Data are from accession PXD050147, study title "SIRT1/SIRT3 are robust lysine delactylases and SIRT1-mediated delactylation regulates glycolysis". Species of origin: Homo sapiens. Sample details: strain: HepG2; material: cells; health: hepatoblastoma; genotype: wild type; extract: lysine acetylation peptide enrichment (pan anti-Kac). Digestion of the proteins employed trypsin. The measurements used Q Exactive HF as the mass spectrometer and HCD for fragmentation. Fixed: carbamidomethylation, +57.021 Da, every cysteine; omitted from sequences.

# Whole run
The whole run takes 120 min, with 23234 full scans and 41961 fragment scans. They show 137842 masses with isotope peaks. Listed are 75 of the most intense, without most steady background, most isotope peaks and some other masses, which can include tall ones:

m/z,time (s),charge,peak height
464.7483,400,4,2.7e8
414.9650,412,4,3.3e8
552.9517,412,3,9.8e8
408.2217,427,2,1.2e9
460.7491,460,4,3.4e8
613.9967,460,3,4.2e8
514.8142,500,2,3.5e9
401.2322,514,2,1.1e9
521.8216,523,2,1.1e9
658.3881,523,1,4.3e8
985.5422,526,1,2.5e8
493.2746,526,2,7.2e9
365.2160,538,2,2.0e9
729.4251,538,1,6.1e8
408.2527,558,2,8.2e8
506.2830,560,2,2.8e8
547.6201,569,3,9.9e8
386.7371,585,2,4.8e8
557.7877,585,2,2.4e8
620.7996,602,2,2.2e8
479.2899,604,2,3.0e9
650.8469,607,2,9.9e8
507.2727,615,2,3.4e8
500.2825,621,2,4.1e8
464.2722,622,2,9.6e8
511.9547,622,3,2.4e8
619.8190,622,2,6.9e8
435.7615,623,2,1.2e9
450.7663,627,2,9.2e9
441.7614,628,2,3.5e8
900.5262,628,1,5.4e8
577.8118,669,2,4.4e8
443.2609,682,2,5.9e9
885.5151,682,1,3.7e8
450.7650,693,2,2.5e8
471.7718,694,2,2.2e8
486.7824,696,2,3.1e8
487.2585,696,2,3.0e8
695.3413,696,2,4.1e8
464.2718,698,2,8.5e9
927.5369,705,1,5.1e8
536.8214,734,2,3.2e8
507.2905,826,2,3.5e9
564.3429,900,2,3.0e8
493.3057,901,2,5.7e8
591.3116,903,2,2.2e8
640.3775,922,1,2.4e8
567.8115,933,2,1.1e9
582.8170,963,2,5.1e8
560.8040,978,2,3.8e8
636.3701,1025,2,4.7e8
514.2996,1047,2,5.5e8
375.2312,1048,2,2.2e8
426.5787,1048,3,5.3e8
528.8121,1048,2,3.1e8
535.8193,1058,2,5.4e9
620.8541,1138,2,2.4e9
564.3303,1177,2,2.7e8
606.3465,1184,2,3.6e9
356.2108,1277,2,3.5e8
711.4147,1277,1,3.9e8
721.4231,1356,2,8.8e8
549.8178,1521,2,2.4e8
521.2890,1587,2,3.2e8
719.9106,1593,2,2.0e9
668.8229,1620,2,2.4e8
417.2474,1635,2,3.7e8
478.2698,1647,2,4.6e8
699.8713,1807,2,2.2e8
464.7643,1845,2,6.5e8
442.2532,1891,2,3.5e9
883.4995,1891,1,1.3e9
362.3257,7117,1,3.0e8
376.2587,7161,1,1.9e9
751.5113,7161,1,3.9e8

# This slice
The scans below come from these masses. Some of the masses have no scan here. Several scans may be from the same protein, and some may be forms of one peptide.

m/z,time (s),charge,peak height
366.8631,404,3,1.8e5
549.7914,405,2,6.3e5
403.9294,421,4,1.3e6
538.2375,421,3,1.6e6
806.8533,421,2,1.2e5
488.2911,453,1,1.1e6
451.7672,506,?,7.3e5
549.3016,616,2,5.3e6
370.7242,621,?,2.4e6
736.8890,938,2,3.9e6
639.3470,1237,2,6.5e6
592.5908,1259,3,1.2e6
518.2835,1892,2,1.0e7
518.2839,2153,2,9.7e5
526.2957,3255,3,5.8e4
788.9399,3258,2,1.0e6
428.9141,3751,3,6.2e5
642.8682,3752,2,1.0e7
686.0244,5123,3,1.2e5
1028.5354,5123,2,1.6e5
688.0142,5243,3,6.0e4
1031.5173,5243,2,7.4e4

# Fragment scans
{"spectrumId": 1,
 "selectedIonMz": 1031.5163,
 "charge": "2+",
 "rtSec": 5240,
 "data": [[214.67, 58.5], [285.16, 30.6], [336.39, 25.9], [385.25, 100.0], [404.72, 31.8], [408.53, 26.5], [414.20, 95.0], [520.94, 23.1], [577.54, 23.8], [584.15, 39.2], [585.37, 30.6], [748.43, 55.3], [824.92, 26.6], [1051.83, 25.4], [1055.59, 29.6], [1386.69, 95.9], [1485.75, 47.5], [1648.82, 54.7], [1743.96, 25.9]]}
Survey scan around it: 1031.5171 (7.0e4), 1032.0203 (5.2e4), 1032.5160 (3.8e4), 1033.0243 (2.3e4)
Interpreted peaks:
385.25,y3+
585.37,y5+
748.43,y6+
1055.59,y9+
1386.69,y12+
1485.75,y13+
1648.82,y14+
824.92,y14++
414.20,b4+
285.16,int GGK[Acetyl]
Peptide call: [Acetyl]-SGGK[Acetyl]YVDSEGHLYTVPIR (90%)
Source protein: Caveolin-1 (CAV1, Q03135)

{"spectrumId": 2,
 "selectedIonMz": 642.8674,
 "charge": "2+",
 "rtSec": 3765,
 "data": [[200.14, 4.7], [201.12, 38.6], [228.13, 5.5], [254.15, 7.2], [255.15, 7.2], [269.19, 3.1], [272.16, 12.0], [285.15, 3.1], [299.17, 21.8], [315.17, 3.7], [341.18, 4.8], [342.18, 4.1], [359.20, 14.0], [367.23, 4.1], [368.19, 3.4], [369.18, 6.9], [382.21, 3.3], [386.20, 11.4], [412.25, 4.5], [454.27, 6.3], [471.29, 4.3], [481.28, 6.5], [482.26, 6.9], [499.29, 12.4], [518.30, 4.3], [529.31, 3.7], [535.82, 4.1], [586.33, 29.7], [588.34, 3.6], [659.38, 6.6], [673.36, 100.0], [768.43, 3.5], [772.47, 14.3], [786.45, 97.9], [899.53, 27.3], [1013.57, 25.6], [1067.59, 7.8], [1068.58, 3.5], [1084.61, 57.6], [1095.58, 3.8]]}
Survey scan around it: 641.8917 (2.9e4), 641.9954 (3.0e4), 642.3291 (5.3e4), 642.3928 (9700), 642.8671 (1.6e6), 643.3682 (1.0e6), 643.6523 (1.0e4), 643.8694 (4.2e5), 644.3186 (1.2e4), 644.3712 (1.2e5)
Interpreted peaks:
359.20,y3+
529.31,y4+
586.33,y5+
673.36,y6+
786.45,y7+
899.53,y8+
1084.61,y10+
201.12,b2+
386.20,b4+
499.29,b5+
255.15,y2-NH3+
342.18,y3-NH3+
768.43,y7-H2O+
1067.59,y10-NH3+
254.15,b3-H2O+
368.19,b4-H2O+
369.18,b4-NH3+
481.28,b5-H2O+
482.26,b5-NH3+
471.29,a5+
200.14,int NL-CO
228.13,int NL
285.15,int VAN
299.17,int ANL
315.17,int SGK[Acetyl]
412.25,int ANLL
Peptide call: TVANLLSGK[Acetyl]SPR (99%)
Source protein: Treacle protein (TCOF1, Q13428)

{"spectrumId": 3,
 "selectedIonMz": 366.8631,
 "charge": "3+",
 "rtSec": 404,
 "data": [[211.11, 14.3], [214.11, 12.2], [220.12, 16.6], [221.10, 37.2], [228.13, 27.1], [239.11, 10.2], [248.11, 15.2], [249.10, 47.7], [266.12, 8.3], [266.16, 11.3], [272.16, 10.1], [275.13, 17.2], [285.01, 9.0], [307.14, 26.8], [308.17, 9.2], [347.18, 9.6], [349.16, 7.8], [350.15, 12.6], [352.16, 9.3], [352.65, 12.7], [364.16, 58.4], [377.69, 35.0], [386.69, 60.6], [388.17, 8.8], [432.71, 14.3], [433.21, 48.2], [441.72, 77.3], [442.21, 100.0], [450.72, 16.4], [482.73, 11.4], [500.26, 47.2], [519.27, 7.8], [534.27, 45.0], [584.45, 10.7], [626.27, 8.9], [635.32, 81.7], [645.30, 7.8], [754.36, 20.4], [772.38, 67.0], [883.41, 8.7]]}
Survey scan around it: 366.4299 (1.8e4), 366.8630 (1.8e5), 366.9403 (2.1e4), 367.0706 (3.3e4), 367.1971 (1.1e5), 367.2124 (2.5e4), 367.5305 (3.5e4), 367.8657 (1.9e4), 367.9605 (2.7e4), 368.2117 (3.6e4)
Interpreted peaks:
307.14,y2+
364.16,y3+
534.27,y4+
635.32,y5+
772.38,y6+
386.69,y6++
450.72,y7++
500.26,y8++
754.36,y6-H2O+
377.69,y6-H2O++
883.41,y7-NH3+
441.72,y7-H2O++
442.21,y7-NH3++
221.10,int HT-H2O
228.13,int VQ
239.11,int HT
266.12,int QH
272.16,int TK[Acetyl]
388.17,int K[Acetyl]GC
Peptide call: VVQHTK[Acetyl]GCK (98%)
Source protein: Histone acetyltransferase p300 (EP300, Q09472) (or a close relative)

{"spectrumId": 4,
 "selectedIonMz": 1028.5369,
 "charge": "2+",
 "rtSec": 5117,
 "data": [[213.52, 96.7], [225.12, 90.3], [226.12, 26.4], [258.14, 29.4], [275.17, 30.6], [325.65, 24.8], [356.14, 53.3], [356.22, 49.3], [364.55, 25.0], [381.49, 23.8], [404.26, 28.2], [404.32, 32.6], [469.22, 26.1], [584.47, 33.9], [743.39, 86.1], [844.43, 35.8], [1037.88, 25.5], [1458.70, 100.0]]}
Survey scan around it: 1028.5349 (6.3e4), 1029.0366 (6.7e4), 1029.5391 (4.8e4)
Interpreted peaks:
275.17,y2+
743.39,y6+
844.43,y7+
1458.70,y12+
356.22,b3+
258.14,y2-NH3+
225.12,b2-H2O+
356.14,int PEE
469.22,int PEEL
Peptide call: [Acetyl]-SLLNKPK[Acetyl]SEMTPEELQK (85%)
Source protein: Small nuclear ribonucleoprotein Sm D2 (SNRPD2, P62316)

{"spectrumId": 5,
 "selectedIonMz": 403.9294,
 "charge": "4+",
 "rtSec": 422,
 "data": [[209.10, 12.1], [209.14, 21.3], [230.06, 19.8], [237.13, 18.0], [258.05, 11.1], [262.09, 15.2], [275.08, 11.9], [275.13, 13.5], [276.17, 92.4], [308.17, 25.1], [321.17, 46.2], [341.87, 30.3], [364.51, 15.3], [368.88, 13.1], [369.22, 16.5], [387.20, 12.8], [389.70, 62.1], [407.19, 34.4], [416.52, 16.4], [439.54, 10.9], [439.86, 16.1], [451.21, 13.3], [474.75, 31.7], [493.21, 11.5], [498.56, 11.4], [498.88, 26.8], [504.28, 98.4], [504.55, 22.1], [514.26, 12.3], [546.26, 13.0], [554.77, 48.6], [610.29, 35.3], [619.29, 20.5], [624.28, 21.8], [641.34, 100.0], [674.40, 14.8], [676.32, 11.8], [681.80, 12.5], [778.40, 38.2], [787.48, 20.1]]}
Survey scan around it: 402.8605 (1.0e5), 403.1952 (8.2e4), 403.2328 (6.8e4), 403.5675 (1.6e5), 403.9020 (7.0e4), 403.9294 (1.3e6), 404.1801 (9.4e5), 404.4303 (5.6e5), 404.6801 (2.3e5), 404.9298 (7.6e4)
Interpreted peaks:
276.17,y2+
504.28,y4+
641.34,y5+
321.17,y5++
778.40,y6+
389.70,y6++
474.75,y7++
554.77,y8++
619.29,y9++
676.32,y10++
451.21,y10+++
504.55,y11+++
262.09,b2+
387.20,y3-H2O+
546.26,y8-NH3++
610.29,y9-H2O++
209.14,int HV-CO
237.13,int HV
275.08,int CN
275.13,int HH
308.17,int K[Acetyl]H
Peptide call: TCNECK[Acetyl]HHVETR (99%)
Source protein: Histone acetyltransferase p300 (EP300, Q09472) (or a close relative)

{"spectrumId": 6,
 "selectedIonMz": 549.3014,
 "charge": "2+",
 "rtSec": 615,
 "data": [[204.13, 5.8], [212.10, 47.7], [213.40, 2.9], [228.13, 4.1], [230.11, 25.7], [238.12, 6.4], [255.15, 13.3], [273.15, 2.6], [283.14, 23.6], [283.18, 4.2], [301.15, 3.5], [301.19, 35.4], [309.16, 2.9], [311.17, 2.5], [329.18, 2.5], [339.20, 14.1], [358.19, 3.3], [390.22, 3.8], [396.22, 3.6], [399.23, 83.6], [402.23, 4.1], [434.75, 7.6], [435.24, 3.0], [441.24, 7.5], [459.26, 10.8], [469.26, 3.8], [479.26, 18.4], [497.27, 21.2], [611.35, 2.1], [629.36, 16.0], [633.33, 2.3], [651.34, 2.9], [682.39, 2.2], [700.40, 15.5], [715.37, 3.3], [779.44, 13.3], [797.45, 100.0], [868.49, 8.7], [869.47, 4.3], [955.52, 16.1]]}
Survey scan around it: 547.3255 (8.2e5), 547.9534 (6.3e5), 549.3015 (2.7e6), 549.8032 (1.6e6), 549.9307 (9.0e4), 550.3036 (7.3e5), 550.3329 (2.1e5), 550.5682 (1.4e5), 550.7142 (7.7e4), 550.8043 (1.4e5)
Interpreted peaks:
204.13,y2+
301.19,y3+
402.23,y4+
459.26,y5+
629.36,y6+
700.40,y7+
797.45,y8+
399.23,y8++
868.49,y9+
434.75,y9++
955.52,y10+
230.11,b3+
301.15,b4+
283.18,y3-H2O+
441.24,y5-H2O+
611.35,y6-H2O+
682.39,y7-H2O+
779.44,y8-H2O+
390.22,y8-H2O++
212.10,b3-H2O+
283.14,b4-H2O+
311.17,b7-H2O++
273.15,a4+
228.13,int K[Acetyl]G
329.18,int K[Acetyl]GT
339.20,int PAK[Acetyl]
396.22,int PAK[Acetyl]G
497.27,int PAK[Acetyl]GT
Peptide call: AASAPAK[Acetyl]GTPGK (99%)
Source protein: Treacle protein (TCOF1, Q13428)

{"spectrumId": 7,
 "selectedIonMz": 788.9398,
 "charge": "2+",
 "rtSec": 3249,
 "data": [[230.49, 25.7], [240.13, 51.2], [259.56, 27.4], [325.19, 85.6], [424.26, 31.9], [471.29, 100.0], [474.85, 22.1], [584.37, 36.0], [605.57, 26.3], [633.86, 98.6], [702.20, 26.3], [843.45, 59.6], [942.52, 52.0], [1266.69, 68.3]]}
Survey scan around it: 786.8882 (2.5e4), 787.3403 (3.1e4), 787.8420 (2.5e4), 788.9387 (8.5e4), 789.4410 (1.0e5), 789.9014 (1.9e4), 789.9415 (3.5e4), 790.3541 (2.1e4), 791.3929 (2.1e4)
Interpreted peaks:
471.29,y4+
843.45,y8+
942.52,y9+
1266.69,y12+
633.86,y12++
240.13,b3+
325.19,int PGK[Acetyl]
424.26,int PGK[Acetyl]V
Peptide call: AAPAPGK[Acetyl]VGDVTPQVK (90%)
Source protein: Treacle protein (TCOF1, Q13428)

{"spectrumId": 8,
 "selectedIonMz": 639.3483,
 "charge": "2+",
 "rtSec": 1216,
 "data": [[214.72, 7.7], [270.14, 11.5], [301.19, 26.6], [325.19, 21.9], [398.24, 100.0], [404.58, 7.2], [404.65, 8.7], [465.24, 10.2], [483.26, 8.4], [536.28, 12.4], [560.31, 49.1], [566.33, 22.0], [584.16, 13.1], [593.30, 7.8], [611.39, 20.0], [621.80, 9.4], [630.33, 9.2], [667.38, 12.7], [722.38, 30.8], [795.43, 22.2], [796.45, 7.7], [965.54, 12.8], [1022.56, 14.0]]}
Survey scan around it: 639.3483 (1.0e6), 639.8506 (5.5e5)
Interpreted peaks:
301.19,y3+
398.24,y4+
566.33,y6+
667.38,y7+
795.43,y9+
965.54,y10+
1022.56,y11+
560.31,y12++
483.26,b5+
325.19,y7-H2O++
465.24,b5-H2O+
593.30,b7-H2O+
630.33,precursor-H2O++
270.14,int ATP
Peptide call: GTPGK[Acetyl]GATPAPPGK (99%)
Source protein: Treacle protein (TCOF1, Q13428)

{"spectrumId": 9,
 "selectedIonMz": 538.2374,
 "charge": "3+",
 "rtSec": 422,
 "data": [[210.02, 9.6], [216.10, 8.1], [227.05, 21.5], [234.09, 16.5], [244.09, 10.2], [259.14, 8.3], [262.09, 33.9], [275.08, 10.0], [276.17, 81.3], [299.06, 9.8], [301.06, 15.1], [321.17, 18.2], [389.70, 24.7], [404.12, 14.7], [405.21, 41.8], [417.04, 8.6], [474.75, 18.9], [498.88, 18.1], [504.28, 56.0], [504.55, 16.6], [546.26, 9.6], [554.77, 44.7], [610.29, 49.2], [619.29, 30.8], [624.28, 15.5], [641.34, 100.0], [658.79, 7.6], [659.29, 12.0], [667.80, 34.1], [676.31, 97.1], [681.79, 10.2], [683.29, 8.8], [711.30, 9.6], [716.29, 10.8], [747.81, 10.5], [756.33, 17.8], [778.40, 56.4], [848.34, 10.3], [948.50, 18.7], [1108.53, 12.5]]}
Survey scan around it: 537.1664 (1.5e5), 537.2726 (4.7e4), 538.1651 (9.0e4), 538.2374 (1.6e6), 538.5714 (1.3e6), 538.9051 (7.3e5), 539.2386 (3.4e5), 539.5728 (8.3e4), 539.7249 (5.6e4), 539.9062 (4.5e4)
The same neutral mass as scan 5, at another charge and at about the same time. Recurring here: that scan's y5++, y6+, y6++, y7++, y8++, y9++, y10++ and y11+++.
Interpreted peaks:
276.17,y2+
405.21,y3+
504.28,y4+
641.34,y5+
321.17,y5++
778.40,y6+
389.70,y6++
948.50,y7+
474.75,y7++
1108.53,y8+
554.77,y8++
619.29,y9++
676.31,y10++
756.33,y11++
504.55,y11+++
262.09,b2+
259.14,y2-NH3+
546.26,y8-NH3++
610.29,y9-H2O++
667.80,y10-NH3++
747.81,y11-NH3++
234.09,a2+
216.10,int NE-CO
244.09,int NE
275.08,int CN
404.12,int CNE
Peptide call: TCNECK[Acetyl]HHVETR (99%)
Source protein: Histone acetyltransferase p300 (EP300, Q09472) (or a close relative)

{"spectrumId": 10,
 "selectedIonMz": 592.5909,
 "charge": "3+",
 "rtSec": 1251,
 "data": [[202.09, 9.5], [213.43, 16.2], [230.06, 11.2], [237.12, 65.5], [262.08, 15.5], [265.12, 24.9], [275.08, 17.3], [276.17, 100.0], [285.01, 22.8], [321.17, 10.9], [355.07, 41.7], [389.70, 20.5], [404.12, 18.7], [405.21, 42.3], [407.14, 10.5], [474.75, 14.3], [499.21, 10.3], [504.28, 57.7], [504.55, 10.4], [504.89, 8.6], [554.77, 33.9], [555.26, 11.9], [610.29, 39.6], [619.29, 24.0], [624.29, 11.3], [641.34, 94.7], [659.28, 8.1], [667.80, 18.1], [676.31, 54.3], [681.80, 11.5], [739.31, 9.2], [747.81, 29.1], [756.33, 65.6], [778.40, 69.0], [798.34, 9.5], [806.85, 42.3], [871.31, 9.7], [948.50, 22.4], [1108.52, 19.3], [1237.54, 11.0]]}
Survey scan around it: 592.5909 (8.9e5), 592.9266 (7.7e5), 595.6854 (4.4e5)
Compared with scan 9, this peptide measures about 163.06 Da heavier. Recurring here: that scan's y6++, y7+, y7++, y8++, y9++, y10++, y11++ and y11+++.
Interpreted peaks:
276.17,y2+
405.21,y3+
504.28,y4+
641.34,y5+
321.17,y5++
778.40,y6+
389.70,y6++
948.50,y7+
474.75,y7++
554.77,y8++
619.29,y9++
676.31,y10++
756.33,y11++
504.55,y11+++
806.85,y12++
265.12,b2+
610.29,y9-H2O++
667.80,y10-NH3++
747.81,y11-NH3++
798.34,y12-NH3++
407.14,b3-H2O+
237.12,a2+
262.08,int TC
275.08,int CN
404.12,int CNE
Peptide call: YTCNECK[Acetyl]HHVETR (99%)
Source protein: Histone acetyltransferase p300 (EP300, Q09472) (or a close relative)

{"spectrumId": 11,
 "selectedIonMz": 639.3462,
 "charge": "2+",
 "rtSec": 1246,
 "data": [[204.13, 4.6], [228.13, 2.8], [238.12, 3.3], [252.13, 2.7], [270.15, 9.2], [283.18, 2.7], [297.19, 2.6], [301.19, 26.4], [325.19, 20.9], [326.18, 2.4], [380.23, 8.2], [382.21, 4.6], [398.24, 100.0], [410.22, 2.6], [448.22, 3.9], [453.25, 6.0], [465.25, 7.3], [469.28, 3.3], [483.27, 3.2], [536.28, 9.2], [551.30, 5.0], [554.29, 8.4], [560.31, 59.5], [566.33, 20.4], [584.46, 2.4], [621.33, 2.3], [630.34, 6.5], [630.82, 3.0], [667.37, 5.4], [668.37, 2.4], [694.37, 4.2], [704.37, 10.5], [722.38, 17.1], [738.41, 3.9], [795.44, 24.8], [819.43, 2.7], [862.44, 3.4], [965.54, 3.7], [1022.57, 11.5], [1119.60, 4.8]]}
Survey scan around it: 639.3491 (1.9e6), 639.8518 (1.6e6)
Same precursor as scan 8. Recurring here: scan 8's y3+, y4+, y6+, y7+, y9+, y10+, y11+ and y12++.
Interpreted peaks:
204.13,y2+
301.19,y3+
398.24,y4+
469.28,y5+
566.33,y6+
667.37,y7+
738.41,y8+
795.44,y9+
965.54,y10+
1022.57,y11+
560.31,y12++
283.18,y3-H2O+
380.23,y4-H2O+
325.19,y7-H2O++
551.30,y12-H2O++
238.12,b3-H2O+
465.25,b5-H2O+
862.44,b10-H2O+
228.13,a3+
630.34,precursor-H2O++
252.13,int PPG
270.15,int ATP
382.21,int PGK[Acetyl]G
453.25,int PGK[Acetyl]GA
554.29,int PGK[Acetyl]GAT
Peptide call: GTPGK[Acetyl]GATPAPPGK (99%)
Source protein: Treacle protein (TCOF1, Q13428)

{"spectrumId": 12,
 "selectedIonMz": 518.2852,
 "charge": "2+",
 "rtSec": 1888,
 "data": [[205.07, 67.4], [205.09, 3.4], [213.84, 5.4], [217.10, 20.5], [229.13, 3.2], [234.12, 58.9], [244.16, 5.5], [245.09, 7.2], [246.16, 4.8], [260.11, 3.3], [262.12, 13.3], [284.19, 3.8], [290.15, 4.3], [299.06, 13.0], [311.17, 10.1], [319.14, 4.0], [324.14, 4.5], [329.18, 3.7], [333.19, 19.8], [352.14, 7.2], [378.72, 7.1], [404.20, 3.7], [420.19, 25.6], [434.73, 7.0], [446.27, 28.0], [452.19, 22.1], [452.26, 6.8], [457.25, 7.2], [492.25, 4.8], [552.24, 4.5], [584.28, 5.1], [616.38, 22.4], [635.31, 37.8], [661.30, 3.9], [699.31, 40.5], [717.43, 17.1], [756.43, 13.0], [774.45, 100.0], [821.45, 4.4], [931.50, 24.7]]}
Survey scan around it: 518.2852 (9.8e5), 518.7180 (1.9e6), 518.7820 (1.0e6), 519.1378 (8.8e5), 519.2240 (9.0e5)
Interpreted peaks:
246.16,y2+
333.19,y3+
446.27,y4+
616.38,y5+
717.43,y6+
774.45,y7+
262.12,b2+
319.14,b3+
420.19,b4+
229.13,y2-NH3+
756.43,y7-H2O+
378.72,y7-H2O++
452.26,y8-H2O++
245.09,b2-NH3+
234.12,a2+
311.17,int GTK[Acetyl]-H2O
329.18,int GTK[Acetyl]
Peptide call: NFGTK[Acetyl]ISAR (99%)
Source protein: ATP-dependent 6-phosphofructokinase, platelet type (PFKP, Q01813)

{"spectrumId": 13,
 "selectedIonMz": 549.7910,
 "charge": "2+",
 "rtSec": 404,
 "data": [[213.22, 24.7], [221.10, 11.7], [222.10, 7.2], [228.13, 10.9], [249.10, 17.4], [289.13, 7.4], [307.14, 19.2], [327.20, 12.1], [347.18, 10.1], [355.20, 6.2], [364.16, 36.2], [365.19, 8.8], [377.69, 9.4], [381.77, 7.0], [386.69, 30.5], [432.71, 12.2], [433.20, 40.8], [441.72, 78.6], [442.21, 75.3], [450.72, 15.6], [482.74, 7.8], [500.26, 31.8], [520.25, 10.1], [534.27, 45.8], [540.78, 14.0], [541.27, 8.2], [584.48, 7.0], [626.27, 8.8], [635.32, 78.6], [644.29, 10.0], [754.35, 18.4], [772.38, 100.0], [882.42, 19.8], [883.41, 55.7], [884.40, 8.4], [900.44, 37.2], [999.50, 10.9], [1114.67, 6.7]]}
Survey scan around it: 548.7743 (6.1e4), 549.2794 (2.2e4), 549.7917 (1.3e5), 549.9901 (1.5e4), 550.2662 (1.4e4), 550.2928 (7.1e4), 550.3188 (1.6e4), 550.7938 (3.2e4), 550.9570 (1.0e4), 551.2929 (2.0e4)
Same neutral mass as scan 3, in a different charge state and at about the same time. Shared peaks include scan 3's y2+, y3+, y4+, y5+, y6+, y6++, y7++ and y8++.
Interpreted peaks:
307.14,y2+
364.16,y3+
534.27,y4+
635.32,y5+
772.38,y6+
386.69,y6++
900.44,y7+
450.72,y7++
999.50,y8+
500.26,y8++
327.20,b3+
289.13,y2-H2O+
377.69,y6-H2O++
882.42,y7-H2O+
883.41,y7-NH3+
441.72,y7-H2O++
442.21,y7-NH3++
540.78,precursor-H2O++
541.27,precursor-NH3++
228.13,int VQ
365.19,int VQH
Peptide call: VVQHTK[Acetyl]GCK (99%)
Source protein: Histone acetyltransferase p300 (EP300, Q09472) (or a close relative)

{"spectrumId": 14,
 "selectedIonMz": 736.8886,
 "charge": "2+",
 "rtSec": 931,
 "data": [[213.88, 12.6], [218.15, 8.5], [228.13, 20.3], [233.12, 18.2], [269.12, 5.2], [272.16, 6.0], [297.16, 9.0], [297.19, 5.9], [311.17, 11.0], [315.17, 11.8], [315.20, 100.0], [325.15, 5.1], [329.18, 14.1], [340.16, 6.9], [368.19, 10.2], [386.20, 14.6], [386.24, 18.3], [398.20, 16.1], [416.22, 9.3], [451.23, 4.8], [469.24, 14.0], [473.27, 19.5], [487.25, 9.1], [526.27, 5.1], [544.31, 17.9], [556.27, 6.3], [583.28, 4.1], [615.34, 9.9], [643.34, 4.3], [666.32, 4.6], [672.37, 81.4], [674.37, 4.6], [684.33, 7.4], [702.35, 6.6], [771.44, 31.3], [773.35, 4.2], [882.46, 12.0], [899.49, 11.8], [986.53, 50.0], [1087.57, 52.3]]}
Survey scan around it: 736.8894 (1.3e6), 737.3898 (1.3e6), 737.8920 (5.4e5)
Interpreted peaks:
218.15,y2+
315.20,y3+
386.24,y4+
473.27,y5+
544.31,y6+
615.34,y7+
672.37,y8+
771.44,y9+
899.49,y10+
986.53,y11+
1087.57,y12+
386.20,b4+
487.25,b5+
702.35,b7+
297.19,y3-H2O+
882.46,y10-NH3+
368.19,b4-H2O+
469.24,b5-H2O+
556.27,b6-H2O+
684.33,b7-H2O+
228.13,int GK[Acetyl]
272.16,int K[Acetyl]T
297.16,int SGK[Acetyl]-H2O
311.17,int GK[Acetyl]T-H2O
315.17,int SGK[Acetyl]
329.18,int GK[Acetyl]T
416.22,int SGK[Acetyl]T
Peptide call: ASGK[Acetyl]TSQVGAASAPAK (99%)
Source protein: Treacle protein (TCOF1, Q13428)

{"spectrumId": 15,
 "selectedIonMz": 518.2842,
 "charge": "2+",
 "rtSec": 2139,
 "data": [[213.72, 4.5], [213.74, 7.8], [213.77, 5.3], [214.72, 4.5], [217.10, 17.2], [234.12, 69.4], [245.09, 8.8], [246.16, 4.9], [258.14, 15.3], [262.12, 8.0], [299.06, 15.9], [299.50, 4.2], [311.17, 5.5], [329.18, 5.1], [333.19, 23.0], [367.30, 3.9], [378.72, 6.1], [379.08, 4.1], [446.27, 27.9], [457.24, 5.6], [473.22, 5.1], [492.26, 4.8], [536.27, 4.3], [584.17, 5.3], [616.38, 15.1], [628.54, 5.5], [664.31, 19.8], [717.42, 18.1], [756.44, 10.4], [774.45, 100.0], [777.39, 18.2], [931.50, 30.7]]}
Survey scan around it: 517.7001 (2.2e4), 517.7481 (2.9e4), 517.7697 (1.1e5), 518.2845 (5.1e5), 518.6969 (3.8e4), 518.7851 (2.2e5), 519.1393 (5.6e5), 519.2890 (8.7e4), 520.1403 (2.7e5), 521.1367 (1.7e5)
Same precursor as scan 12, but 4 min later. The peaks in common include that scan's b2+, y2+, y3+, y4+, y5+, y6+ and y7+.
Interpreted peaks:
246.16,y2+
333.19,y3+
446.27,y4+
616.38,y5+
717.42,y6+
774.45,y7+
262.12,b2+
756.44,y7-H2O+
378.72,y7-H2O++
245.09,b2-NH3+
234.12,a2+
Peptide call: NFGTK[Acetyl]ISAR (99%)
Source protein: ATP-dependent 6-phosphofructokinase, platelet type (PFKP, Q01813)

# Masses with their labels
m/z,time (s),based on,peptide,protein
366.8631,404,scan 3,VVQHTK[Acetyl]GCK,EP300 (or a close relative)
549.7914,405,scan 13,VVQHTK[Acetyl]GCK,EP300 (or a close relative)
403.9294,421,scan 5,TCNECK[Acetyl]HHVETR,EP300 (or a close relative)
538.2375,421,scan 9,TCNECK[Acetyl]HHVETR,EP300 (or a close relative)
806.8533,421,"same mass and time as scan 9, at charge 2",TCNECK[Acetyl]HHVETR,EP300 (or a close relative)
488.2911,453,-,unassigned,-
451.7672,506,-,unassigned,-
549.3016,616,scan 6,AASAPAK[Acetyl]GTPGK,TCOF1
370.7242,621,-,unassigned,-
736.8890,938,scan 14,ASGK[Acetyl]TSQVGAASAPAK,TCOF1
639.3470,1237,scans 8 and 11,GTPGK[Acetyl]GATPAPPGK,TCOF1
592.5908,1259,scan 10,YTCNECK[Acetyl]HHVETR,EP300 (or a close relative)
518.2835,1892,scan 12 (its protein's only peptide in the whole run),NFGTK[Acetyl]ISAR,PFKP (rests on one peptide)
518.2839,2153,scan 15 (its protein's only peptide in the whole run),NFGTK[Acetyl]ISAR,PFKP (rests on one peptide)
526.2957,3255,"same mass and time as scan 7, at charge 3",AAPAPGK[Acetyl]VGDVTPQVK,TCOF1
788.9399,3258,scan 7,AAPAPGK[Acetyl]VGDVTPQVK,TCOF1
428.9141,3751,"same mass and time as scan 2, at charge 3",TVANLLSGK[Acetyl]SPR,TCOF1
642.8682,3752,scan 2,TVANLLSGK[Acetyl]SPR,TCOF1
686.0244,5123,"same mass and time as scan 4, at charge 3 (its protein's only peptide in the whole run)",[Acetyl]-SLLNKPK[Acetyl]SEMTPEELQK,SNRPD2 (rests on one peptide)
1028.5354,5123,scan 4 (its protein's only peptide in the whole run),[Acetyl]-SLLNKPK[Acetyl]SEMTPEELQK,SNRPD2 (rests on one peptide)
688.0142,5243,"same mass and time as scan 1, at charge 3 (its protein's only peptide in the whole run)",[Acetyl]-SGGK[Acetyl]YVDSEGHLYTVPIR,CAV1 (rests on one peptide)
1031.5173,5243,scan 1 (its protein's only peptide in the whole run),[Acetyl]-SGGK[Acetyl]YVDSEGHLYTVPIR,CAV1 (rests on one peptide)

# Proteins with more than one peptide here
- Scans 2, 6, 7, 8, 11 and 14: 5 peptides of Treacle protein (TCOF1, Q13428). These scans cover residues 147-158, 238-253, 302-322 and 364-379 of its 1488 residues.
- Scans 3, 5, 9, 10 and 13: 3 peptides of Histone acetyltransferase p300 (EP300, Q09472). These scans cover residues 1668-1680 and 1764-1772 of its 2414 residues. Each could also come from a close relative.